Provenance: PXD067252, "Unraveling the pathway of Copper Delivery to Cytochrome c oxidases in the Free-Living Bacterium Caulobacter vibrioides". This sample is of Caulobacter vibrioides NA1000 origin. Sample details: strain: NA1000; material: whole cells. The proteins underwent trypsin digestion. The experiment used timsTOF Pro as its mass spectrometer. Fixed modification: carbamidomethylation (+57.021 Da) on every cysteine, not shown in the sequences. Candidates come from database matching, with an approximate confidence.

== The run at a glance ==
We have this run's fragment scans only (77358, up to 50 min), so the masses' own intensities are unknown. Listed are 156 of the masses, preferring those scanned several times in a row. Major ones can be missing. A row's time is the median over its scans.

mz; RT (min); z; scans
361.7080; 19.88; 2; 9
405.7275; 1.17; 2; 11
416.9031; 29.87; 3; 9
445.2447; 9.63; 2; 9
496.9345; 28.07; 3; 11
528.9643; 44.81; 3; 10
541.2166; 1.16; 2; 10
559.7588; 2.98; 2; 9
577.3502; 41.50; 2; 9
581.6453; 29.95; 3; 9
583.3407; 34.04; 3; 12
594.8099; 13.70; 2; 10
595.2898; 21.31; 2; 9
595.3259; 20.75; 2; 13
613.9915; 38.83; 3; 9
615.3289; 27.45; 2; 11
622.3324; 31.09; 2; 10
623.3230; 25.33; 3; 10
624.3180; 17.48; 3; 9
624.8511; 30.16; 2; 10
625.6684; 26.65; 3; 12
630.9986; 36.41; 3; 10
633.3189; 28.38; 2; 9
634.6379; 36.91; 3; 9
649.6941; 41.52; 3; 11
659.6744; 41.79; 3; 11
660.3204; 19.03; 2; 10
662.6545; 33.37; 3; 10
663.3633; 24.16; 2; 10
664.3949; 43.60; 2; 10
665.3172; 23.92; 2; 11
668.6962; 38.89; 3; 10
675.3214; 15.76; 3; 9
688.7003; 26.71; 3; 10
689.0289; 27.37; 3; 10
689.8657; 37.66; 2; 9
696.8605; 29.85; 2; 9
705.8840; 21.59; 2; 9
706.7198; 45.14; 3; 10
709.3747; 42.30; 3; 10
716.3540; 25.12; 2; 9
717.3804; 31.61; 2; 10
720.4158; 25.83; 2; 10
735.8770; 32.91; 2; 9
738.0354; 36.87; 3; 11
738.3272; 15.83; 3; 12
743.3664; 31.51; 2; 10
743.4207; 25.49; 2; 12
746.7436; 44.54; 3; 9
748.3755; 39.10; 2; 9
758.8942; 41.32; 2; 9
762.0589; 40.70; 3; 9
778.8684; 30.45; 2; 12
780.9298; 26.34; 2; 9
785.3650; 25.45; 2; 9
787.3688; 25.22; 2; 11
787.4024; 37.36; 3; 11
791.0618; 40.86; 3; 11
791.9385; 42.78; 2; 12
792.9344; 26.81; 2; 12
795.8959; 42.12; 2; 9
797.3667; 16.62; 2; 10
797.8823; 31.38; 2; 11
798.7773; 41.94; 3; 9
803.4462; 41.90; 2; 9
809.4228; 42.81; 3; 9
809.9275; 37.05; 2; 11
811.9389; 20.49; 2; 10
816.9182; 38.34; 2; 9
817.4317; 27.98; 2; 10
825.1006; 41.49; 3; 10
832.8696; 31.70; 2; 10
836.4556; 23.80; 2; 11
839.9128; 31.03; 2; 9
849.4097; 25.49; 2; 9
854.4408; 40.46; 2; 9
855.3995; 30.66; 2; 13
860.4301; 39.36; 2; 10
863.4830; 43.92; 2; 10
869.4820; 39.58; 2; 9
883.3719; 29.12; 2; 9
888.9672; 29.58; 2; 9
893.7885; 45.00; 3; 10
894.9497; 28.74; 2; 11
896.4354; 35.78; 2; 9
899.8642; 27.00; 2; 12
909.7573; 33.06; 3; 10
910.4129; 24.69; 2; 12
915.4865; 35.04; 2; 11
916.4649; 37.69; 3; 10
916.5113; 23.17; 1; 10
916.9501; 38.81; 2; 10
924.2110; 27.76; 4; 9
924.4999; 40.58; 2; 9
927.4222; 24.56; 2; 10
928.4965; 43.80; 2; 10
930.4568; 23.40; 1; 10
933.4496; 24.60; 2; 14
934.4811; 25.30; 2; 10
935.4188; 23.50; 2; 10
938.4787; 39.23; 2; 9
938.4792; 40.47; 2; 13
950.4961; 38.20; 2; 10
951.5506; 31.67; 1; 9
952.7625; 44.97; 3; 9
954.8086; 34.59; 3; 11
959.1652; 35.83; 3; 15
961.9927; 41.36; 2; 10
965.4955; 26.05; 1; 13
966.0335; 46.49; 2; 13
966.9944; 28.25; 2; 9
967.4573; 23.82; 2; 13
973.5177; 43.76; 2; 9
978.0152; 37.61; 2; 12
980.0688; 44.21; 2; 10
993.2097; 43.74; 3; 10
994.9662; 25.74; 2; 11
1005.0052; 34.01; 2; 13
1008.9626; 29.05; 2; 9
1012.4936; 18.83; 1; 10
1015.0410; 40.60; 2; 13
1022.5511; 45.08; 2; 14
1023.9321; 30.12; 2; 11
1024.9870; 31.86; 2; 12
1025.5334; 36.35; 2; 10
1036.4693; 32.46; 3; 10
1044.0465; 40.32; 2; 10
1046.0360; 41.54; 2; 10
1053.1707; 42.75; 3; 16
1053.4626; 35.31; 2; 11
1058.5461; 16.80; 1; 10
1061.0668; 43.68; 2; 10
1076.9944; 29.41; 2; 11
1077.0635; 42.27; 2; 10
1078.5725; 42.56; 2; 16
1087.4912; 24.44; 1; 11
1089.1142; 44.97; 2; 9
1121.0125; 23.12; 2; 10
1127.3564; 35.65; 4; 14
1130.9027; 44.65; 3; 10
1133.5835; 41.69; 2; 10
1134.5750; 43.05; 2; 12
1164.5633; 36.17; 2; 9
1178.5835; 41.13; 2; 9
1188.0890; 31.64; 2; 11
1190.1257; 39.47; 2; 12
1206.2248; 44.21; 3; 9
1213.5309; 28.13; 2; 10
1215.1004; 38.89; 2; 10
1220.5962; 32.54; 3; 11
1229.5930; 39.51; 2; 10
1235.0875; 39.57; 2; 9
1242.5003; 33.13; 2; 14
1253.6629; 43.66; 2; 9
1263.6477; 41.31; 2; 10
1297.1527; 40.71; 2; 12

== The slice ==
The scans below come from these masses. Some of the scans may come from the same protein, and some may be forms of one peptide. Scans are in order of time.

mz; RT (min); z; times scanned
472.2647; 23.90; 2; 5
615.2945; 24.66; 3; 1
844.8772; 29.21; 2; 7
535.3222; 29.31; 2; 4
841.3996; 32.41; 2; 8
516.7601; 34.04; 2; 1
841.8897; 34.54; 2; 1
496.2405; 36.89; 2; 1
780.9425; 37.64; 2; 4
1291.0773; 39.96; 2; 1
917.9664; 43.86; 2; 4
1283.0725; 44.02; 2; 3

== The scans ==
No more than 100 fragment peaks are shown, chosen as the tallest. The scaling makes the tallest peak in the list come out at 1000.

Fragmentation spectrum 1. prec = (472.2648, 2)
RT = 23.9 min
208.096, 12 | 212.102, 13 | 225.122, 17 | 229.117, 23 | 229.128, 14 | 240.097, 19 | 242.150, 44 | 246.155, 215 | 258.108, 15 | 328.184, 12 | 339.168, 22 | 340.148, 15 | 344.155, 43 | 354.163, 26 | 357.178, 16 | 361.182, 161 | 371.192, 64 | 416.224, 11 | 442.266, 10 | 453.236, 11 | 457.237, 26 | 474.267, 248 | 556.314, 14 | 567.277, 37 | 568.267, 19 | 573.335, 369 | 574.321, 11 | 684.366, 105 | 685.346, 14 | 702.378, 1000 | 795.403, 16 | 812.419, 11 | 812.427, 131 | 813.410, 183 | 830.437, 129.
Explained peaks: y2+ +AR = 246.155; y3+ +D = 361.182; y4+ +I = 474.267; y5+ +V = 573.335; y6+ +E = 702.378; y7+ +Q = 830.437; b2+ +LQ = 242.150; b3+ +E = 371.192; y2-NH3+ = 229.128; y3-NH3+ = 344.155; y4-NH3+ = 457.237; y5-NH3+ = 556.314; y6-H2O+ = 684.366; y6-NH3+ = 685.346; y7-H2O+ = 812.427; y7-NH3+ = 813.410; b2-NH3+ = 225.122; b3-NH3+ = 354.163; b4-NH3+ = 453.236; internal EV = 229.117; internal QE-H2O = 240.097; internal QE = 258.108; internal VID = 328.184; internal QEV-H2O = 339.168; internal QEV = 357.178
Best match: LQEVIDAR
Match confidence: almost certain, 99%
Next best: n/a
Protein: Energy-dependent translational throttle protein EttA (ettA, A0A0H3CA59)

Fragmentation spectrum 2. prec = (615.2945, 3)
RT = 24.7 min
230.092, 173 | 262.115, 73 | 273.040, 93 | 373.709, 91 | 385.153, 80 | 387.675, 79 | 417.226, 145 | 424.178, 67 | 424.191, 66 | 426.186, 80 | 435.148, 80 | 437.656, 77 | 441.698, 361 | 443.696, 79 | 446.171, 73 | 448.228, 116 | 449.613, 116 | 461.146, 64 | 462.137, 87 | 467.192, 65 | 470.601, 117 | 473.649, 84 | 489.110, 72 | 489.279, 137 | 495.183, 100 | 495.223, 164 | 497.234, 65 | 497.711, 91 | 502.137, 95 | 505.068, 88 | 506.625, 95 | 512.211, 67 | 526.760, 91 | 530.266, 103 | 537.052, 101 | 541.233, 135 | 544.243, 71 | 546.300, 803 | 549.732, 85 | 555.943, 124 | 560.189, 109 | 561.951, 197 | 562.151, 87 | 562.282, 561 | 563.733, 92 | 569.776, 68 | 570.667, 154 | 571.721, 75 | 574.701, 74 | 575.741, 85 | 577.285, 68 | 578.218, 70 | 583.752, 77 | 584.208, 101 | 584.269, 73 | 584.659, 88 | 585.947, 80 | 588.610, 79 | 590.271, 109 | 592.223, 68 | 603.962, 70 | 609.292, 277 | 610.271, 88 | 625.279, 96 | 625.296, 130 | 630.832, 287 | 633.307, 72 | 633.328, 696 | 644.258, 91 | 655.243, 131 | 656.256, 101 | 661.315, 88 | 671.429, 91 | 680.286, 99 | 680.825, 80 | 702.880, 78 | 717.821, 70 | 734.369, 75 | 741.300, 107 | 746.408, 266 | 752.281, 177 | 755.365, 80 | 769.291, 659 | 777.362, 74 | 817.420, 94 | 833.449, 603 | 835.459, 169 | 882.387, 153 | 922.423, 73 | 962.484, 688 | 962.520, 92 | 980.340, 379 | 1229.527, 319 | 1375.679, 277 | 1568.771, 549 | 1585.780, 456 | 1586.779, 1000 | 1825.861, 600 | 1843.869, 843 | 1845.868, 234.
Explained peaks: y4+ = 489.279; y5+ +G = 546.300; y6+ +S = 633.328; y7+ +L = 746.408; y7++ = 373.709; y8+ +S = 833.449; y8++ = 417.226; y9+ +E = 962.484; y12++ +ANI = 630.832; y13+ +D = 1375.679; y15+ +PN = 1586.779; y16+++ +P = 561.951; b5+ = 584.208; b6+ +A = 655.243; b7+ +N = 769.291; b8+ +I = 882.387; y15-H2O+ = 1568.771; b7-NH3+ = 752.281; a2+ = 230.092; a7+ = 741.300; precursor-H2O+++ = 609.292; internal PPND = 424.178; internal PNDAN = 512.211; internal PNDANI = 625.296
Best match: CPPNDANIESLSGGEKR
Match confidence: almost certain, 99%
Next best: n/a
Protein: Energy-dependent translational throttle protein EttA (ettA, A0A0H3CA59)

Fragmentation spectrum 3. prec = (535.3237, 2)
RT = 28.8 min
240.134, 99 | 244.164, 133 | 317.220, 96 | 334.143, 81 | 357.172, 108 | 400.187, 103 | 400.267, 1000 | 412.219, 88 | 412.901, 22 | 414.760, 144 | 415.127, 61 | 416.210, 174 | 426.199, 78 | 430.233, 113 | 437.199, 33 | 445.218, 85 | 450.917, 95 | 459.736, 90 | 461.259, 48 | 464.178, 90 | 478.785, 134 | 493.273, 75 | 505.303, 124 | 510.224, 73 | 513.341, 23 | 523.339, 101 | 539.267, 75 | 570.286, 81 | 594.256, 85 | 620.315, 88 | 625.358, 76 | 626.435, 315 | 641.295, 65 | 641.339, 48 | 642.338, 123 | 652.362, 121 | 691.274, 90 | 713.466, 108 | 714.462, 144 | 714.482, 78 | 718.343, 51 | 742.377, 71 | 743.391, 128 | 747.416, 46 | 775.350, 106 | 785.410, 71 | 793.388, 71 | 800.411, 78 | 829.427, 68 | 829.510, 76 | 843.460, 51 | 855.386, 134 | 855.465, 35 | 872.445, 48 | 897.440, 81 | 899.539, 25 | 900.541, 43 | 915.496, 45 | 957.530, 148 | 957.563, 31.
Explained peaks: y3+ +PKR = 400.267; y4+ +I = 513.341; y5+ +L = 626.435; y6+ +S = 713.466; y8+ +AD = 899.539; y9++ +G = 478.785; b4+ = 357.172; b5-H2O+ = 426.199; b7-H2O+ = 652.362
Best match: LGADSLIPKR
Match confidence: almost certain, 99%
Next best: n/a
Protein: Energy-dependent translational throttle protein EttA (ettA, A0A0H3CA59)

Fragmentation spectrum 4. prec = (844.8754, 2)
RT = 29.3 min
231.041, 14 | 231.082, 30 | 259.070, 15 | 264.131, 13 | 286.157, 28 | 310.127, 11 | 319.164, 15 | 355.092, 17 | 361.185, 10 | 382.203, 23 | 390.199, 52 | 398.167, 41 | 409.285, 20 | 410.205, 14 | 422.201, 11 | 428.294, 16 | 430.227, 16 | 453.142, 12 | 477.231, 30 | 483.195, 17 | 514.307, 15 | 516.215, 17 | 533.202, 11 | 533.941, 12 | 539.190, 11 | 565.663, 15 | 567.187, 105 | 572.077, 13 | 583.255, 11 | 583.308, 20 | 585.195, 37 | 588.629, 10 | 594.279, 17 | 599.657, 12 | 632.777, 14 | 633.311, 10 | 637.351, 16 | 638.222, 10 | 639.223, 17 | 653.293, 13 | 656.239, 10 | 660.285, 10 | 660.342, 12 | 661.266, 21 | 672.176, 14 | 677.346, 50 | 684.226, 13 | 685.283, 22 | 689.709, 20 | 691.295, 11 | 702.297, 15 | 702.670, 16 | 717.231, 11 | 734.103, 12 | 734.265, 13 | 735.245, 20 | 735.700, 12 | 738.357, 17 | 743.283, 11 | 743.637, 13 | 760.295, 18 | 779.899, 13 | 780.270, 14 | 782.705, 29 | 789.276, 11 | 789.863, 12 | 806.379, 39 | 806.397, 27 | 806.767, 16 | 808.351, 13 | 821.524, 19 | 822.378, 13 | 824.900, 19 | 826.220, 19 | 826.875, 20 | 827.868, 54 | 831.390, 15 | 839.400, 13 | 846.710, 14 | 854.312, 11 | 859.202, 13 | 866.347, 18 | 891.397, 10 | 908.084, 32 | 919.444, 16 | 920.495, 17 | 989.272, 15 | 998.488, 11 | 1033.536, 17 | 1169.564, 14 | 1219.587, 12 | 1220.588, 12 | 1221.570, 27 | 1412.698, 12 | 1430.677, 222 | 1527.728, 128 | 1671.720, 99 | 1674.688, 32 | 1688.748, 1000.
Explained peaks: y4+ = 390.199; y5+ +S = 477.231; y7+ +SL = 677.346; y8+ +E = 806.397; y10+ +NI = 1033.536; y12+ +DA = 1219.587; b5+ = 585.195; b6+ +A = 656.239; b4-NH3+ = 453.142; b5-H2O+ = 567.187; b6-H2O+ = 638.222; b8-NH3+ = 866.347; precursor+ = 1688.748; y12+ isotope = 1220.588
Best match: CPPN(+0.98)DANIESLSGGEK
Match confidence: less likely, 30%
Next best: n/a
Protein: Energy-dependent translational throttle protein EttA (ettA, A0A0H3CA59), if the peptide is right

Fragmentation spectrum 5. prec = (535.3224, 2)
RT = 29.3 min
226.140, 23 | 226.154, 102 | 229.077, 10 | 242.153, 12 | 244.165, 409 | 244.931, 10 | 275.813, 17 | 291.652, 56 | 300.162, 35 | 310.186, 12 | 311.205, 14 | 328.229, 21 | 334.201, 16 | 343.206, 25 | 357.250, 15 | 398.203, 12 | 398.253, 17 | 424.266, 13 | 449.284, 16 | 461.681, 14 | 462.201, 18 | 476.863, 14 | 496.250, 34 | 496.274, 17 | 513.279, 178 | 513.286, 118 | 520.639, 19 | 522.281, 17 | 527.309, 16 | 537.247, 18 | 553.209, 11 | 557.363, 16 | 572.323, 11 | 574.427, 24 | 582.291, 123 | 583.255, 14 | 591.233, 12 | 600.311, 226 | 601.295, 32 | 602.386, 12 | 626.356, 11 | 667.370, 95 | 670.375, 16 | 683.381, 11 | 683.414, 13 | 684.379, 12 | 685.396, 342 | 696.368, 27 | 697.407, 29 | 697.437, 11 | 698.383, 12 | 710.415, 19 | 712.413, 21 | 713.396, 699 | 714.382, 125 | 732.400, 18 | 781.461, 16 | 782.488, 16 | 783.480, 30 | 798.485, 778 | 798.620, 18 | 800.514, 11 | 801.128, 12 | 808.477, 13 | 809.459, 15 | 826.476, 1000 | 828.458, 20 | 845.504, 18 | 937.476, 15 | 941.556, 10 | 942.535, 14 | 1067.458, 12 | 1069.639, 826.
Explained peaks: y2+ +PK = 244.165; y3+ +I = 357.250; y5+ +SL = 557.363; b4+ = 398.253; b5+ +D = 513.279; b6+ +S = 600.311; b7+ +L = 713.396; b8+ +I = 826.476; y2-H2O+ = 226.154; b3-NH3+ = 310.186; b5-NH3+ = 496.250; b6-H2O+ = 582.291; b6-H2O++ = 291.652; b7-NH3+ = 696.368; b8-H2O+ = 808.477; b8-NH3+ = 809.459; a7+ = 685.396; a8+ = 798.485; precursor+ = 1069.639
Best match: RLGADSLIPK
Match confidence: almost certain, 99%
Next best: n/a
Protein: Energy-dependent translational throttle protein EttA (ettA, A0A0H3CA59)

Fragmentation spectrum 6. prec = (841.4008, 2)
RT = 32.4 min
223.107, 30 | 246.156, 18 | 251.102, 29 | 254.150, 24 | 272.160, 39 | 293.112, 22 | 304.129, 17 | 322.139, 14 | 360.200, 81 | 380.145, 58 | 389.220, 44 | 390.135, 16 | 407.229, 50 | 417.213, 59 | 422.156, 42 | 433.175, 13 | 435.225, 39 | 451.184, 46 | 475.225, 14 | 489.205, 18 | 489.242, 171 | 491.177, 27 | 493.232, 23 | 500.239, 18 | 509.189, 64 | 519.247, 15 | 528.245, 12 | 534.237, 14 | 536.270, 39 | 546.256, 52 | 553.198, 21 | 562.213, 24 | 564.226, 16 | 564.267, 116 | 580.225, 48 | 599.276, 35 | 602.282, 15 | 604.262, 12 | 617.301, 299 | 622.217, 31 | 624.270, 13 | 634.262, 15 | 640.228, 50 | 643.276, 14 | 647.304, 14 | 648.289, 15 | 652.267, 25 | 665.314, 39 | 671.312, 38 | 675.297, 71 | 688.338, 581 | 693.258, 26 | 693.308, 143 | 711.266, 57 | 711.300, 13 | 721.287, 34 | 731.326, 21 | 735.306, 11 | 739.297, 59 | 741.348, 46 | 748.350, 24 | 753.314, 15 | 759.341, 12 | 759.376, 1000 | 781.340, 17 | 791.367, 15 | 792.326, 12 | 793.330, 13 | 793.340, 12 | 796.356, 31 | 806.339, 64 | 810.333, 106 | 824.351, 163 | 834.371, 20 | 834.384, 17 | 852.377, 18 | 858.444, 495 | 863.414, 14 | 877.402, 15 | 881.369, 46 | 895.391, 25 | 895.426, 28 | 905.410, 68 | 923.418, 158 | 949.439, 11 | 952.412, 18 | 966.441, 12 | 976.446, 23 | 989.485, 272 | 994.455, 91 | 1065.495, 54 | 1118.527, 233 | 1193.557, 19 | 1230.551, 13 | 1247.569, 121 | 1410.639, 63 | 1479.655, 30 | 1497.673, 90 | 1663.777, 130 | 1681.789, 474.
Explained peaks: y2+ +AR = 246.156; y3+ +N = 360.200; y4+ +E = 489.242; y5+ +Q = 617.301; y6+ +A = 688.338; y7+ +A = 759.376; y8+ +V = 858.444; y9+ +M = 989.485; y10+ +E = 1118.527; y11+ +E = 1247.569; y12+ +Y = 1410.639; y13+ +S = 1497.673; b3+ +LAS = 272.160; b4+ +Y = 435.225; b5+ +E = 564.267; b6+ +E = 693.308; b7+ +M = 824.351; b8+ +V = 923.418; b9+ +A = 994.455; b10+ +A = 1065.495; b11+ +Q = 1193.557; y6-NH3+ = 671.312; y11-NH3+ = 1230.551; y13-H2O+ = 1479.655; b3-H2O+ = 254.150; b4-H2O+ = 417.213; b5-H2O+ = 546.256; b6-H2O+ = 675.297; b7-H2O+ = 806.339; b8-H2O+ = 905.410; b9-H2O+ = 976.446; a4+ = 407.229; a5+ = 536.270; a6+ = 665.314; a7+ = 796.356; a8+ = 895.426; precursor+ = 1681.789; internal SY-CO = 223.107; internal SY = 251.102; internal YE = 293.112; internal ASY-H2O = 304.129; internal ASY = 322.139; internal SYE = 380.145; internal EEM = 390.135; internal YEE = 422.156; internal ASYE = 451.184; internal EEMV = 489.205; internal SYEE = 509.189; internal YEEM = 553.198
Best match: LASYEEMVAAQENAR
Match confidence: almost certain, 99%
Next best: n/a
Protein: Energy-dependent translational throttle protein EttA (ettA, A0A0H3CA59)

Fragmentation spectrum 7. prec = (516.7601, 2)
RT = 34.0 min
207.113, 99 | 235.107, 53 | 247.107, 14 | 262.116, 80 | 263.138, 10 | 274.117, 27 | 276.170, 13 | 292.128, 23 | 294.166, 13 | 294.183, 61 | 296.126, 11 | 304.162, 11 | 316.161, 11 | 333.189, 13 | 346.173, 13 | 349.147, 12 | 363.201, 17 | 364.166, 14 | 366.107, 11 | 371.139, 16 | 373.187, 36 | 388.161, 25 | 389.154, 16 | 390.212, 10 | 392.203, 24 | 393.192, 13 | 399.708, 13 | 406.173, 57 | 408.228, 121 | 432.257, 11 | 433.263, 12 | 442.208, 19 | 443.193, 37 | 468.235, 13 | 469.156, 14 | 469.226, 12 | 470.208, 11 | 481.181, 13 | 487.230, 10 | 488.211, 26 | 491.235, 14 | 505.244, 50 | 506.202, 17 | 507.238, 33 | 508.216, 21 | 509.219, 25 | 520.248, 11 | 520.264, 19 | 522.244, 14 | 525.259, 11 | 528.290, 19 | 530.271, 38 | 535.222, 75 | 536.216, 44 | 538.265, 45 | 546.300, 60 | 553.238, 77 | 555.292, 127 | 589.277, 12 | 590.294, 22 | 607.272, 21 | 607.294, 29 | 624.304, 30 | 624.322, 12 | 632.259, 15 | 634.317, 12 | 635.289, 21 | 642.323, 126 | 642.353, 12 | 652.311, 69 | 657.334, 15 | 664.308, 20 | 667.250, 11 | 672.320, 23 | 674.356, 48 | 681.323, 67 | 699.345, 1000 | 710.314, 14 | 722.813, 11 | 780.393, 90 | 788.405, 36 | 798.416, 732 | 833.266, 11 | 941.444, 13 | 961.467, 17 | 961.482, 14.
Explained peaks: y2+ +FK = 294.183; y3+ +N = 408.228; y4+ +F = 555.292; y5+ +S = 642.323; y6+ +G = 699.345; y7+ +V = 798.416; y7++ = 399.708; y8+ +Y = 961.482; b2+ +AY = 235.107; y2-H2O+ = 276.170; y3-H2O+ = 390.212; y4-NH3+ = 538.265; y5-H2O+ = 624.322; y6-H2O+ = 681.323; y7-H2O+ = 780.393; b3-H2O+ = 316.161; b4-H2O+ = 373.187; b6-H2O+ = 607.294; a2+ = 207.113; internal YV = 263.138; internal GSF-H2O = 274.117; internal GSF = 292.128; internal GSFN = 406.173
Best match: AYVGSFNFK
Match confidence: almost certain, 99%
Next best: n/a
Protein: Energy-dependent translational throttle protein EttA (ettA, A0A0H3CA59)

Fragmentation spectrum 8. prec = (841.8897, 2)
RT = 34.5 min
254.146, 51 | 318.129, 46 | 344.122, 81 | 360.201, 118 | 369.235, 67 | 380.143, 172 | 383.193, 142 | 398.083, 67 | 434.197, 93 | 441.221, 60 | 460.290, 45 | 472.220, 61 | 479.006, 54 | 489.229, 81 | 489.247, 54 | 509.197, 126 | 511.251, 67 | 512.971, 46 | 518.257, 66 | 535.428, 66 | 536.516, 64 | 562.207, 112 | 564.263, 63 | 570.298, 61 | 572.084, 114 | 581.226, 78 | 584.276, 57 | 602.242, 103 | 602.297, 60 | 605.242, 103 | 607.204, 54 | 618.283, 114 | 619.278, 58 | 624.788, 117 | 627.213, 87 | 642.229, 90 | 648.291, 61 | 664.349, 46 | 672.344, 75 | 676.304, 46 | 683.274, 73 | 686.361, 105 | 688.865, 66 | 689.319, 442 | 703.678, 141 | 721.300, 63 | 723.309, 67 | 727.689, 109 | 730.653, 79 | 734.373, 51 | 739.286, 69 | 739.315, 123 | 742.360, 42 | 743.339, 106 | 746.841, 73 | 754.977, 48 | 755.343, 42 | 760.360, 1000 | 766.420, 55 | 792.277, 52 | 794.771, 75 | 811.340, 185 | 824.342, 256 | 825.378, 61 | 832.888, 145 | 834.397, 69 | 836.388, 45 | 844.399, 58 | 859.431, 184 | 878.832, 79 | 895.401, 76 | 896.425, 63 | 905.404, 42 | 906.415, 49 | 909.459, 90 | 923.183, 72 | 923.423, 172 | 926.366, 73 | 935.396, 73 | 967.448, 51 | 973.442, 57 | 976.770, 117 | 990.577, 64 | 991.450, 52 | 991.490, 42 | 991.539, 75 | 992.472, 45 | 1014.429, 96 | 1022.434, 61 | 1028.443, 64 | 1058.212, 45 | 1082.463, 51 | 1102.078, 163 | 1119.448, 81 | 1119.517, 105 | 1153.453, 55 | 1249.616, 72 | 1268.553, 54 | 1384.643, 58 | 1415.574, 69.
Against scan 6, this peptide measures about 0.98 Da heavier. Recurring here: that scan's b5+, b7+, b8+, y3+ and y4+. Moved by the same mass: that scan's y5+ to 618.283, y6+ to 689.319, y7+ to 760.360, y8+ to 859.431, y10+ to 1119.517.
Explained peaks: y3+ +NAR = 360.201; y4+ +E = 489.247; y5+ +Q(+0.98) = 618.283; y6+ +A = 689.319; y7+ +A = 760.360; y8+ +V = 859.431; y10+ +EM = 1119.517; y11++ +E = 624.788; b5+ = 564.263; b7+ +EM = 824.342; b8+ +V = 923.423; y4-NH3+ = 472.220; y7-H2O+ = 742.360; y7-NH3+ = 743.339; y9-NH3+ = 973.442; b3-H2O+ = 254.146; b8-H2O+ = 905.404; precursor-H2O++ = 832.888
Best match: LASYEEMVAAQ(+0.98)ENAR
Match confidence: almost certain, 98%
Next best: n/a
Protein: Energy-dependent translational throttle protein EttA (ettA, A0A0H3CA59)

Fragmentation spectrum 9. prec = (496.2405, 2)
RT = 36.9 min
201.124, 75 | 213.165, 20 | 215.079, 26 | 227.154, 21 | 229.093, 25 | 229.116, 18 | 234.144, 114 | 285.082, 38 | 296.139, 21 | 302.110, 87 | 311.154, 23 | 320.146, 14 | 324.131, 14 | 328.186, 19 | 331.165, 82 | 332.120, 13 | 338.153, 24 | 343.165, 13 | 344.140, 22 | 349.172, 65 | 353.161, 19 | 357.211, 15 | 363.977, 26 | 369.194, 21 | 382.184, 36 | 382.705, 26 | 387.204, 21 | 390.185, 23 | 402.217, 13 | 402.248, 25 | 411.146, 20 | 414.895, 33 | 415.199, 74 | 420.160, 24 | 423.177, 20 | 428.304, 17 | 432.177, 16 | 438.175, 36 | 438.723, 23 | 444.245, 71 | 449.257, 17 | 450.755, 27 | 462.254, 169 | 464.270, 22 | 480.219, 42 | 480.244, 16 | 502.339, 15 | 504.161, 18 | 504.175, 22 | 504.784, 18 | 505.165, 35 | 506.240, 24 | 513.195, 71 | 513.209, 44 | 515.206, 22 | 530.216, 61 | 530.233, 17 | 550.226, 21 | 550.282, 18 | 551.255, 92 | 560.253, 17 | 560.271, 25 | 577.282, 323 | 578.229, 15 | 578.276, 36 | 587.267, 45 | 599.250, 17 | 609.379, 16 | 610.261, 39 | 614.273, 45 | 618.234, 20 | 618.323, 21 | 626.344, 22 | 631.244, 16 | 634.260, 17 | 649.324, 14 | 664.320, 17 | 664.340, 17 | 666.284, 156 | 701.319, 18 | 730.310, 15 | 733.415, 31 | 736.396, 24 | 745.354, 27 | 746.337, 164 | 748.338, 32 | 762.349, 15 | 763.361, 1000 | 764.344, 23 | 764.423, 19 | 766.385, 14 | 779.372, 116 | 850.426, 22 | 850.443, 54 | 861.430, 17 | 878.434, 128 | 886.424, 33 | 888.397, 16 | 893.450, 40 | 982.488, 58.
Explained peaks: y2+ +SK = 234.144; y3+ +D = 349.172; y4+ +I = 462.254; y5+ +D = 577.282; y6+ +W = 763.361; y6++ = 382.184; y7++ +L = 438.723; b2+ +DL = 229.116; b3+ +W = 415.199; y3-H2O+ = 331.165; y4-H2O+ = 444.245; y5-NH3+ = 560.253; y6-H2O+ = 745.354; y6-NH3+ = 746.337; a2+ = 201.124; a3+ = 387.204
Best match: DLWDIDSK
Match confidence: almost certain, 99%
Next best: n/a
Protein: Energy-dependent translational throttle protein EttA (ettA, A0A0H3CA59)

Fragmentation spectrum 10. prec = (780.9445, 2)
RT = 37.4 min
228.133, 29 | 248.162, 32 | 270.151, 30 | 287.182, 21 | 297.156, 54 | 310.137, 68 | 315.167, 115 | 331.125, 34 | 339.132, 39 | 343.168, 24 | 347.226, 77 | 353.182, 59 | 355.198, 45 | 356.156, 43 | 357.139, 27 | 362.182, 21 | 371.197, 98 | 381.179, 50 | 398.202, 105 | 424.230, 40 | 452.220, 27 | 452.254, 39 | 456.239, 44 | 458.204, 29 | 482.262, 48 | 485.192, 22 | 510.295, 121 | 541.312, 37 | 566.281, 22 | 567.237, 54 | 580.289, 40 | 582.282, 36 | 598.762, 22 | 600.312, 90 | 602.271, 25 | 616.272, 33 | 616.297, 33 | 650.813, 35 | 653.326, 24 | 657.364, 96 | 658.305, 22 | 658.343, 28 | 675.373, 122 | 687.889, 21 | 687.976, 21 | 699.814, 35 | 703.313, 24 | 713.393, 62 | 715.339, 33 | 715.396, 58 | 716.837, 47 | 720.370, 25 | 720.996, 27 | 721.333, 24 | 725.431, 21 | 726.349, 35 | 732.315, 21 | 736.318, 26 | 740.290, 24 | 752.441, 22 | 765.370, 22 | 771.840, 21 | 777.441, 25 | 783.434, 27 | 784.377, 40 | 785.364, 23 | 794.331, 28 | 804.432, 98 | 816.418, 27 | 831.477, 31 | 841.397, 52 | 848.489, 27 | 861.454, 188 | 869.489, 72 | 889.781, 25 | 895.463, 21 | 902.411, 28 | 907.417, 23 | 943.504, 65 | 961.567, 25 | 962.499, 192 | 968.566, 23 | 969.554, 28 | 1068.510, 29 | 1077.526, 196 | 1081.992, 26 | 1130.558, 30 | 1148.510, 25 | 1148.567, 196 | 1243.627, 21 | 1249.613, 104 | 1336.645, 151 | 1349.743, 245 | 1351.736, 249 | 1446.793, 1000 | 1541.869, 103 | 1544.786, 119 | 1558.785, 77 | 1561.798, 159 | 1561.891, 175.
Explained peaks: none
Best match: no confident match

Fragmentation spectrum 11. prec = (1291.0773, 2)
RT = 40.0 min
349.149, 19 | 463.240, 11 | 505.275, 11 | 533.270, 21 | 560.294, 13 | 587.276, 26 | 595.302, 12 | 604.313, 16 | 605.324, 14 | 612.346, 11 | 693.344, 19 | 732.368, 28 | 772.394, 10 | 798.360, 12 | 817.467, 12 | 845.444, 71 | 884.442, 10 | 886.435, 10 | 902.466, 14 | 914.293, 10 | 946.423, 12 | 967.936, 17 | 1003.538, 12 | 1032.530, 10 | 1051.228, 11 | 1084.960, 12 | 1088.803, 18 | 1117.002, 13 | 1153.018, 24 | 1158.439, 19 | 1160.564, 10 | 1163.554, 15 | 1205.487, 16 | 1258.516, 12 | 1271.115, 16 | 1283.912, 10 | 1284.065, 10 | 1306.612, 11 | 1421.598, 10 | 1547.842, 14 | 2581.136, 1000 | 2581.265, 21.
Explained peaks: y10+ = 1258.516; y11+ +Y = 1421.598; y19++ = 1117.002; b3+ +YNA = 349.149; b5+ +LA = 533.270; b6+ +A = 604.313; b7+ +Q = 732.368; b8+ +L = 845.444; b9+ +G = 902.466; b11+ +EE = 1160.564; b6-NH3+ = 587.276; b12-NH3+ = 1306.612; a5+ = 505.275; precursor+ = 2581.136
Best match: YNALAAQLGEEYTDELM(+15.99)EEM(+15.99)TK
Match confidence: highly likely, 90%
Next best: n/a
Protein: Energy-dependent translational throttle protein EttA (ettA, A0A0H3CA59)

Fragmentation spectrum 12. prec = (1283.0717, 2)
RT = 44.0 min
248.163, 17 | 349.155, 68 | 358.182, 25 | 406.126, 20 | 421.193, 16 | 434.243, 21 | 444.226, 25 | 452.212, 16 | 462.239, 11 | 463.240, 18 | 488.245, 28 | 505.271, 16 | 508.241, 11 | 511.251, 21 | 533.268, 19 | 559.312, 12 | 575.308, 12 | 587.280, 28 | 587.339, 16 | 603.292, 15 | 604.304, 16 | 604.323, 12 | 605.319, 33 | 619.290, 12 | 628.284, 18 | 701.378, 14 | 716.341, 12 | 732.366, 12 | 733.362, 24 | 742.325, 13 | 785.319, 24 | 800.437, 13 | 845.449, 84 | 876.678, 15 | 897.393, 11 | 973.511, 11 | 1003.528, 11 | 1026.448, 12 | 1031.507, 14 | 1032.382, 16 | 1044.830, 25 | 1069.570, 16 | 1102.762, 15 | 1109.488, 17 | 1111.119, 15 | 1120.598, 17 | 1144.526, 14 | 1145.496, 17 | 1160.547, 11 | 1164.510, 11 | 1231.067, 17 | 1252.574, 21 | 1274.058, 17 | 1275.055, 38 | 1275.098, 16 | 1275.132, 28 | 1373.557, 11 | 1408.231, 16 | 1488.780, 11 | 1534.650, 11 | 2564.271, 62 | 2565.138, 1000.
Compared with scan 11, this peptide measures about 16.01 Da lighter. The peaks in common include that scan's b3+, b5+, b6+, b7+, b8+ and b11+.
Explained peaks: y2+ +TK = 248.163; y4+ +EM = 508.241; y7+ +LM(+15.99)E = 897.393; y8+ +E = 1026.448; y12+ = 1534.650; y20++ = 1144.526; b3+ +YNA = 349.155; b4+ +L = 462.239; b5+ +A = 533.268; b6+ +A = 604.304; b7+ +Q = 732.366; b8+ +L = 845.449; b10+ +GE = 1031.507; b11+ +E = 1160.547; b4-H2O+ = 444.226; b6-NH3+ = 587.280; precursor-H2O++ = 1274.058; precursor+ = 2565.138
Best match: YNALAAQLGEEYTDELM(+15.99)EEMTK
Match confidence: highly likely, 95%
Next best: n/a
Protein: Energy-dependent translational throttle protein EttA (ettA, A0A0H3CA59)

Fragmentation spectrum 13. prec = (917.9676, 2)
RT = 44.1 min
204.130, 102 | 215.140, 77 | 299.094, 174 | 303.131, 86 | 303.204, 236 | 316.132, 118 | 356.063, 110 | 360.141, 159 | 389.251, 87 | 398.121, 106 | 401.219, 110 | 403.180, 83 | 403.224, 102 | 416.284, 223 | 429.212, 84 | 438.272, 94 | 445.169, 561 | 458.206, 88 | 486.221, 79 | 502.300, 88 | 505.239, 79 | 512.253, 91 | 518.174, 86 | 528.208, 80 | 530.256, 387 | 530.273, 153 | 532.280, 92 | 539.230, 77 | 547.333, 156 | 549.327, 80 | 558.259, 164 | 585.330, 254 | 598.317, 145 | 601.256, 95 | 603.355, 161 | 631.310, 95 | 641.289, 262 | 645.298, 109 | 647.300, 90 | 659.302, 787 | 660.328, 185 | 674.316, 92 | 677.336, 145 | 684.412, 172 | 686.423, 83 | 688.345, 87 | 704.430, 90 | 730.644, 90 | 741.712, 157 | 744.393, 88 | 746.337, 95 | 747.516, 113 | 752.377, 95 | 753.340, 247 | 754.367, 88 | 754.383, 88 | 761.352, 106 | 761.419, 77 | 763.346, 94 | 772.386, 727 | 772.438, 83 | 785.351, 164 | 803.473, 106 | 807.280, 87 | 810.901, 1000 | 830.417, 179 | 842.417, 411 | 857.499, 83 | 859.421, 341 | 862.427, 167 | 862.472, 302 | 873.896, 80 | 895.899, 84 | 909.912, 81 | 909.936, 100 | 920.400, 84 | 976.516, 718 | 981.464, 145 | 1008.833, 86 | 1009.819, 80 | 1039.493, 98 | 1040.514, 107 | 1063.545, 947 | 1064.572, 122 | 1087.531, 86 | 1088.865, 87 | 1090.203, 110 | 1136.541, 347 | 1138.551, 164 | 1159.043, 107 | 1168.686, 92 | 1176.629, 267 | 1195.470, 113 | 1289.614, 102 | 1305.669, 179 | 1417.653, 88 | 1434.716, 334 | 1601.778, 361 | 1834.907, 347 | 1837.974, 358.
Explained peaks: y2+ +GK = 204.130; y3+ +V = 303.204; y4+ +I = 416.284; y5+ +M = 547.333; y7+ +DV = 761.419; y8+ +T = 862.472; y10+ +GG = 976.516; y11+ +S = 1063.545; y11++ = 532.280; y12+ +I = 1176.629; y13+ +E = 1305.669; y14+ +E = 1434.716; y15++ +W = 810.901; b2+ +TI = 215.140; b3+ +W = 401.219; b4+ +E = 530.256; b5+ +E = 659.302; b6+ +I = 772.386; b7+ +S = 859.421; y7-NH3+ = 744.393; b4-H2O+ = 512.253; b5-H2O+ = 641.289; b6-H2O+ = 754.383; a5+ = 631.310; internal SGGT = 303.131; internal WE = 316.132; internal IWE = 429.212; internal WEE = 445.169; internal IWEE = 558.259
Best match: TIWEEISGGTDVMIVGK
Match confidence: almost certain, 99%
Next best: n/a
Protein: Energy-dependent translational throttle protein EttA (ettA, A0A0H3CA59)

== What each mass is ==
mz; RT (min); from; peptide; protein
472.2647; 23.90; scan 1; LQEVIDAR; ettA
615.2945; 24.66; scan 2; CPPNDANIESLSGGEKR; ettA
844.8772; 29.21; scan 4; CPPN(+0.98)DANIESLSGGEK (only a guess); ettA, if the peptide is right
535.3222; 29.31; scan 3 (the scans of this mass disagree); LGADSLIPKR; ettA
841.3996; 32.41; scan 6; LASYEEMVAAQENAR; ettA
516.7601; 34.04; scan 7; AYVGSFNFK; ettA
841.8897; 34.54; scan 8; LASYEEMVAAQ(+0.98)ENAR; ettA
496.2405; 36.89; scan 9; DLWDIDSK; ettA
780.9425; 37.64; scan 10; unassigned; -
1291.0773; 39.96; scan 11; YNALAAQLGEEYTDELM(+15.99)EEM(+15.99)TK; ettA
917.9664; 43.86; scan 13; TIWEEISGGTDVMIVGK; ettA
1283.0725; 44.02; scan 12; YNALAAQLGEEYTDELM(+15.99)EEMTK; ettA

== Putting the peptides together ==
- Scans 1, 2, 3, 5, 6, 7, 8, 9, 11, 12 and 13: 9 peptides of Energy-dependent translational throttle protein EttA (ettA, A0A0H3CA59). These scans cover residues 104-141, 151-167, 289-303, 403-419, 426-434 and 537-547 of its 555 residues. Scan 4 may belong here too.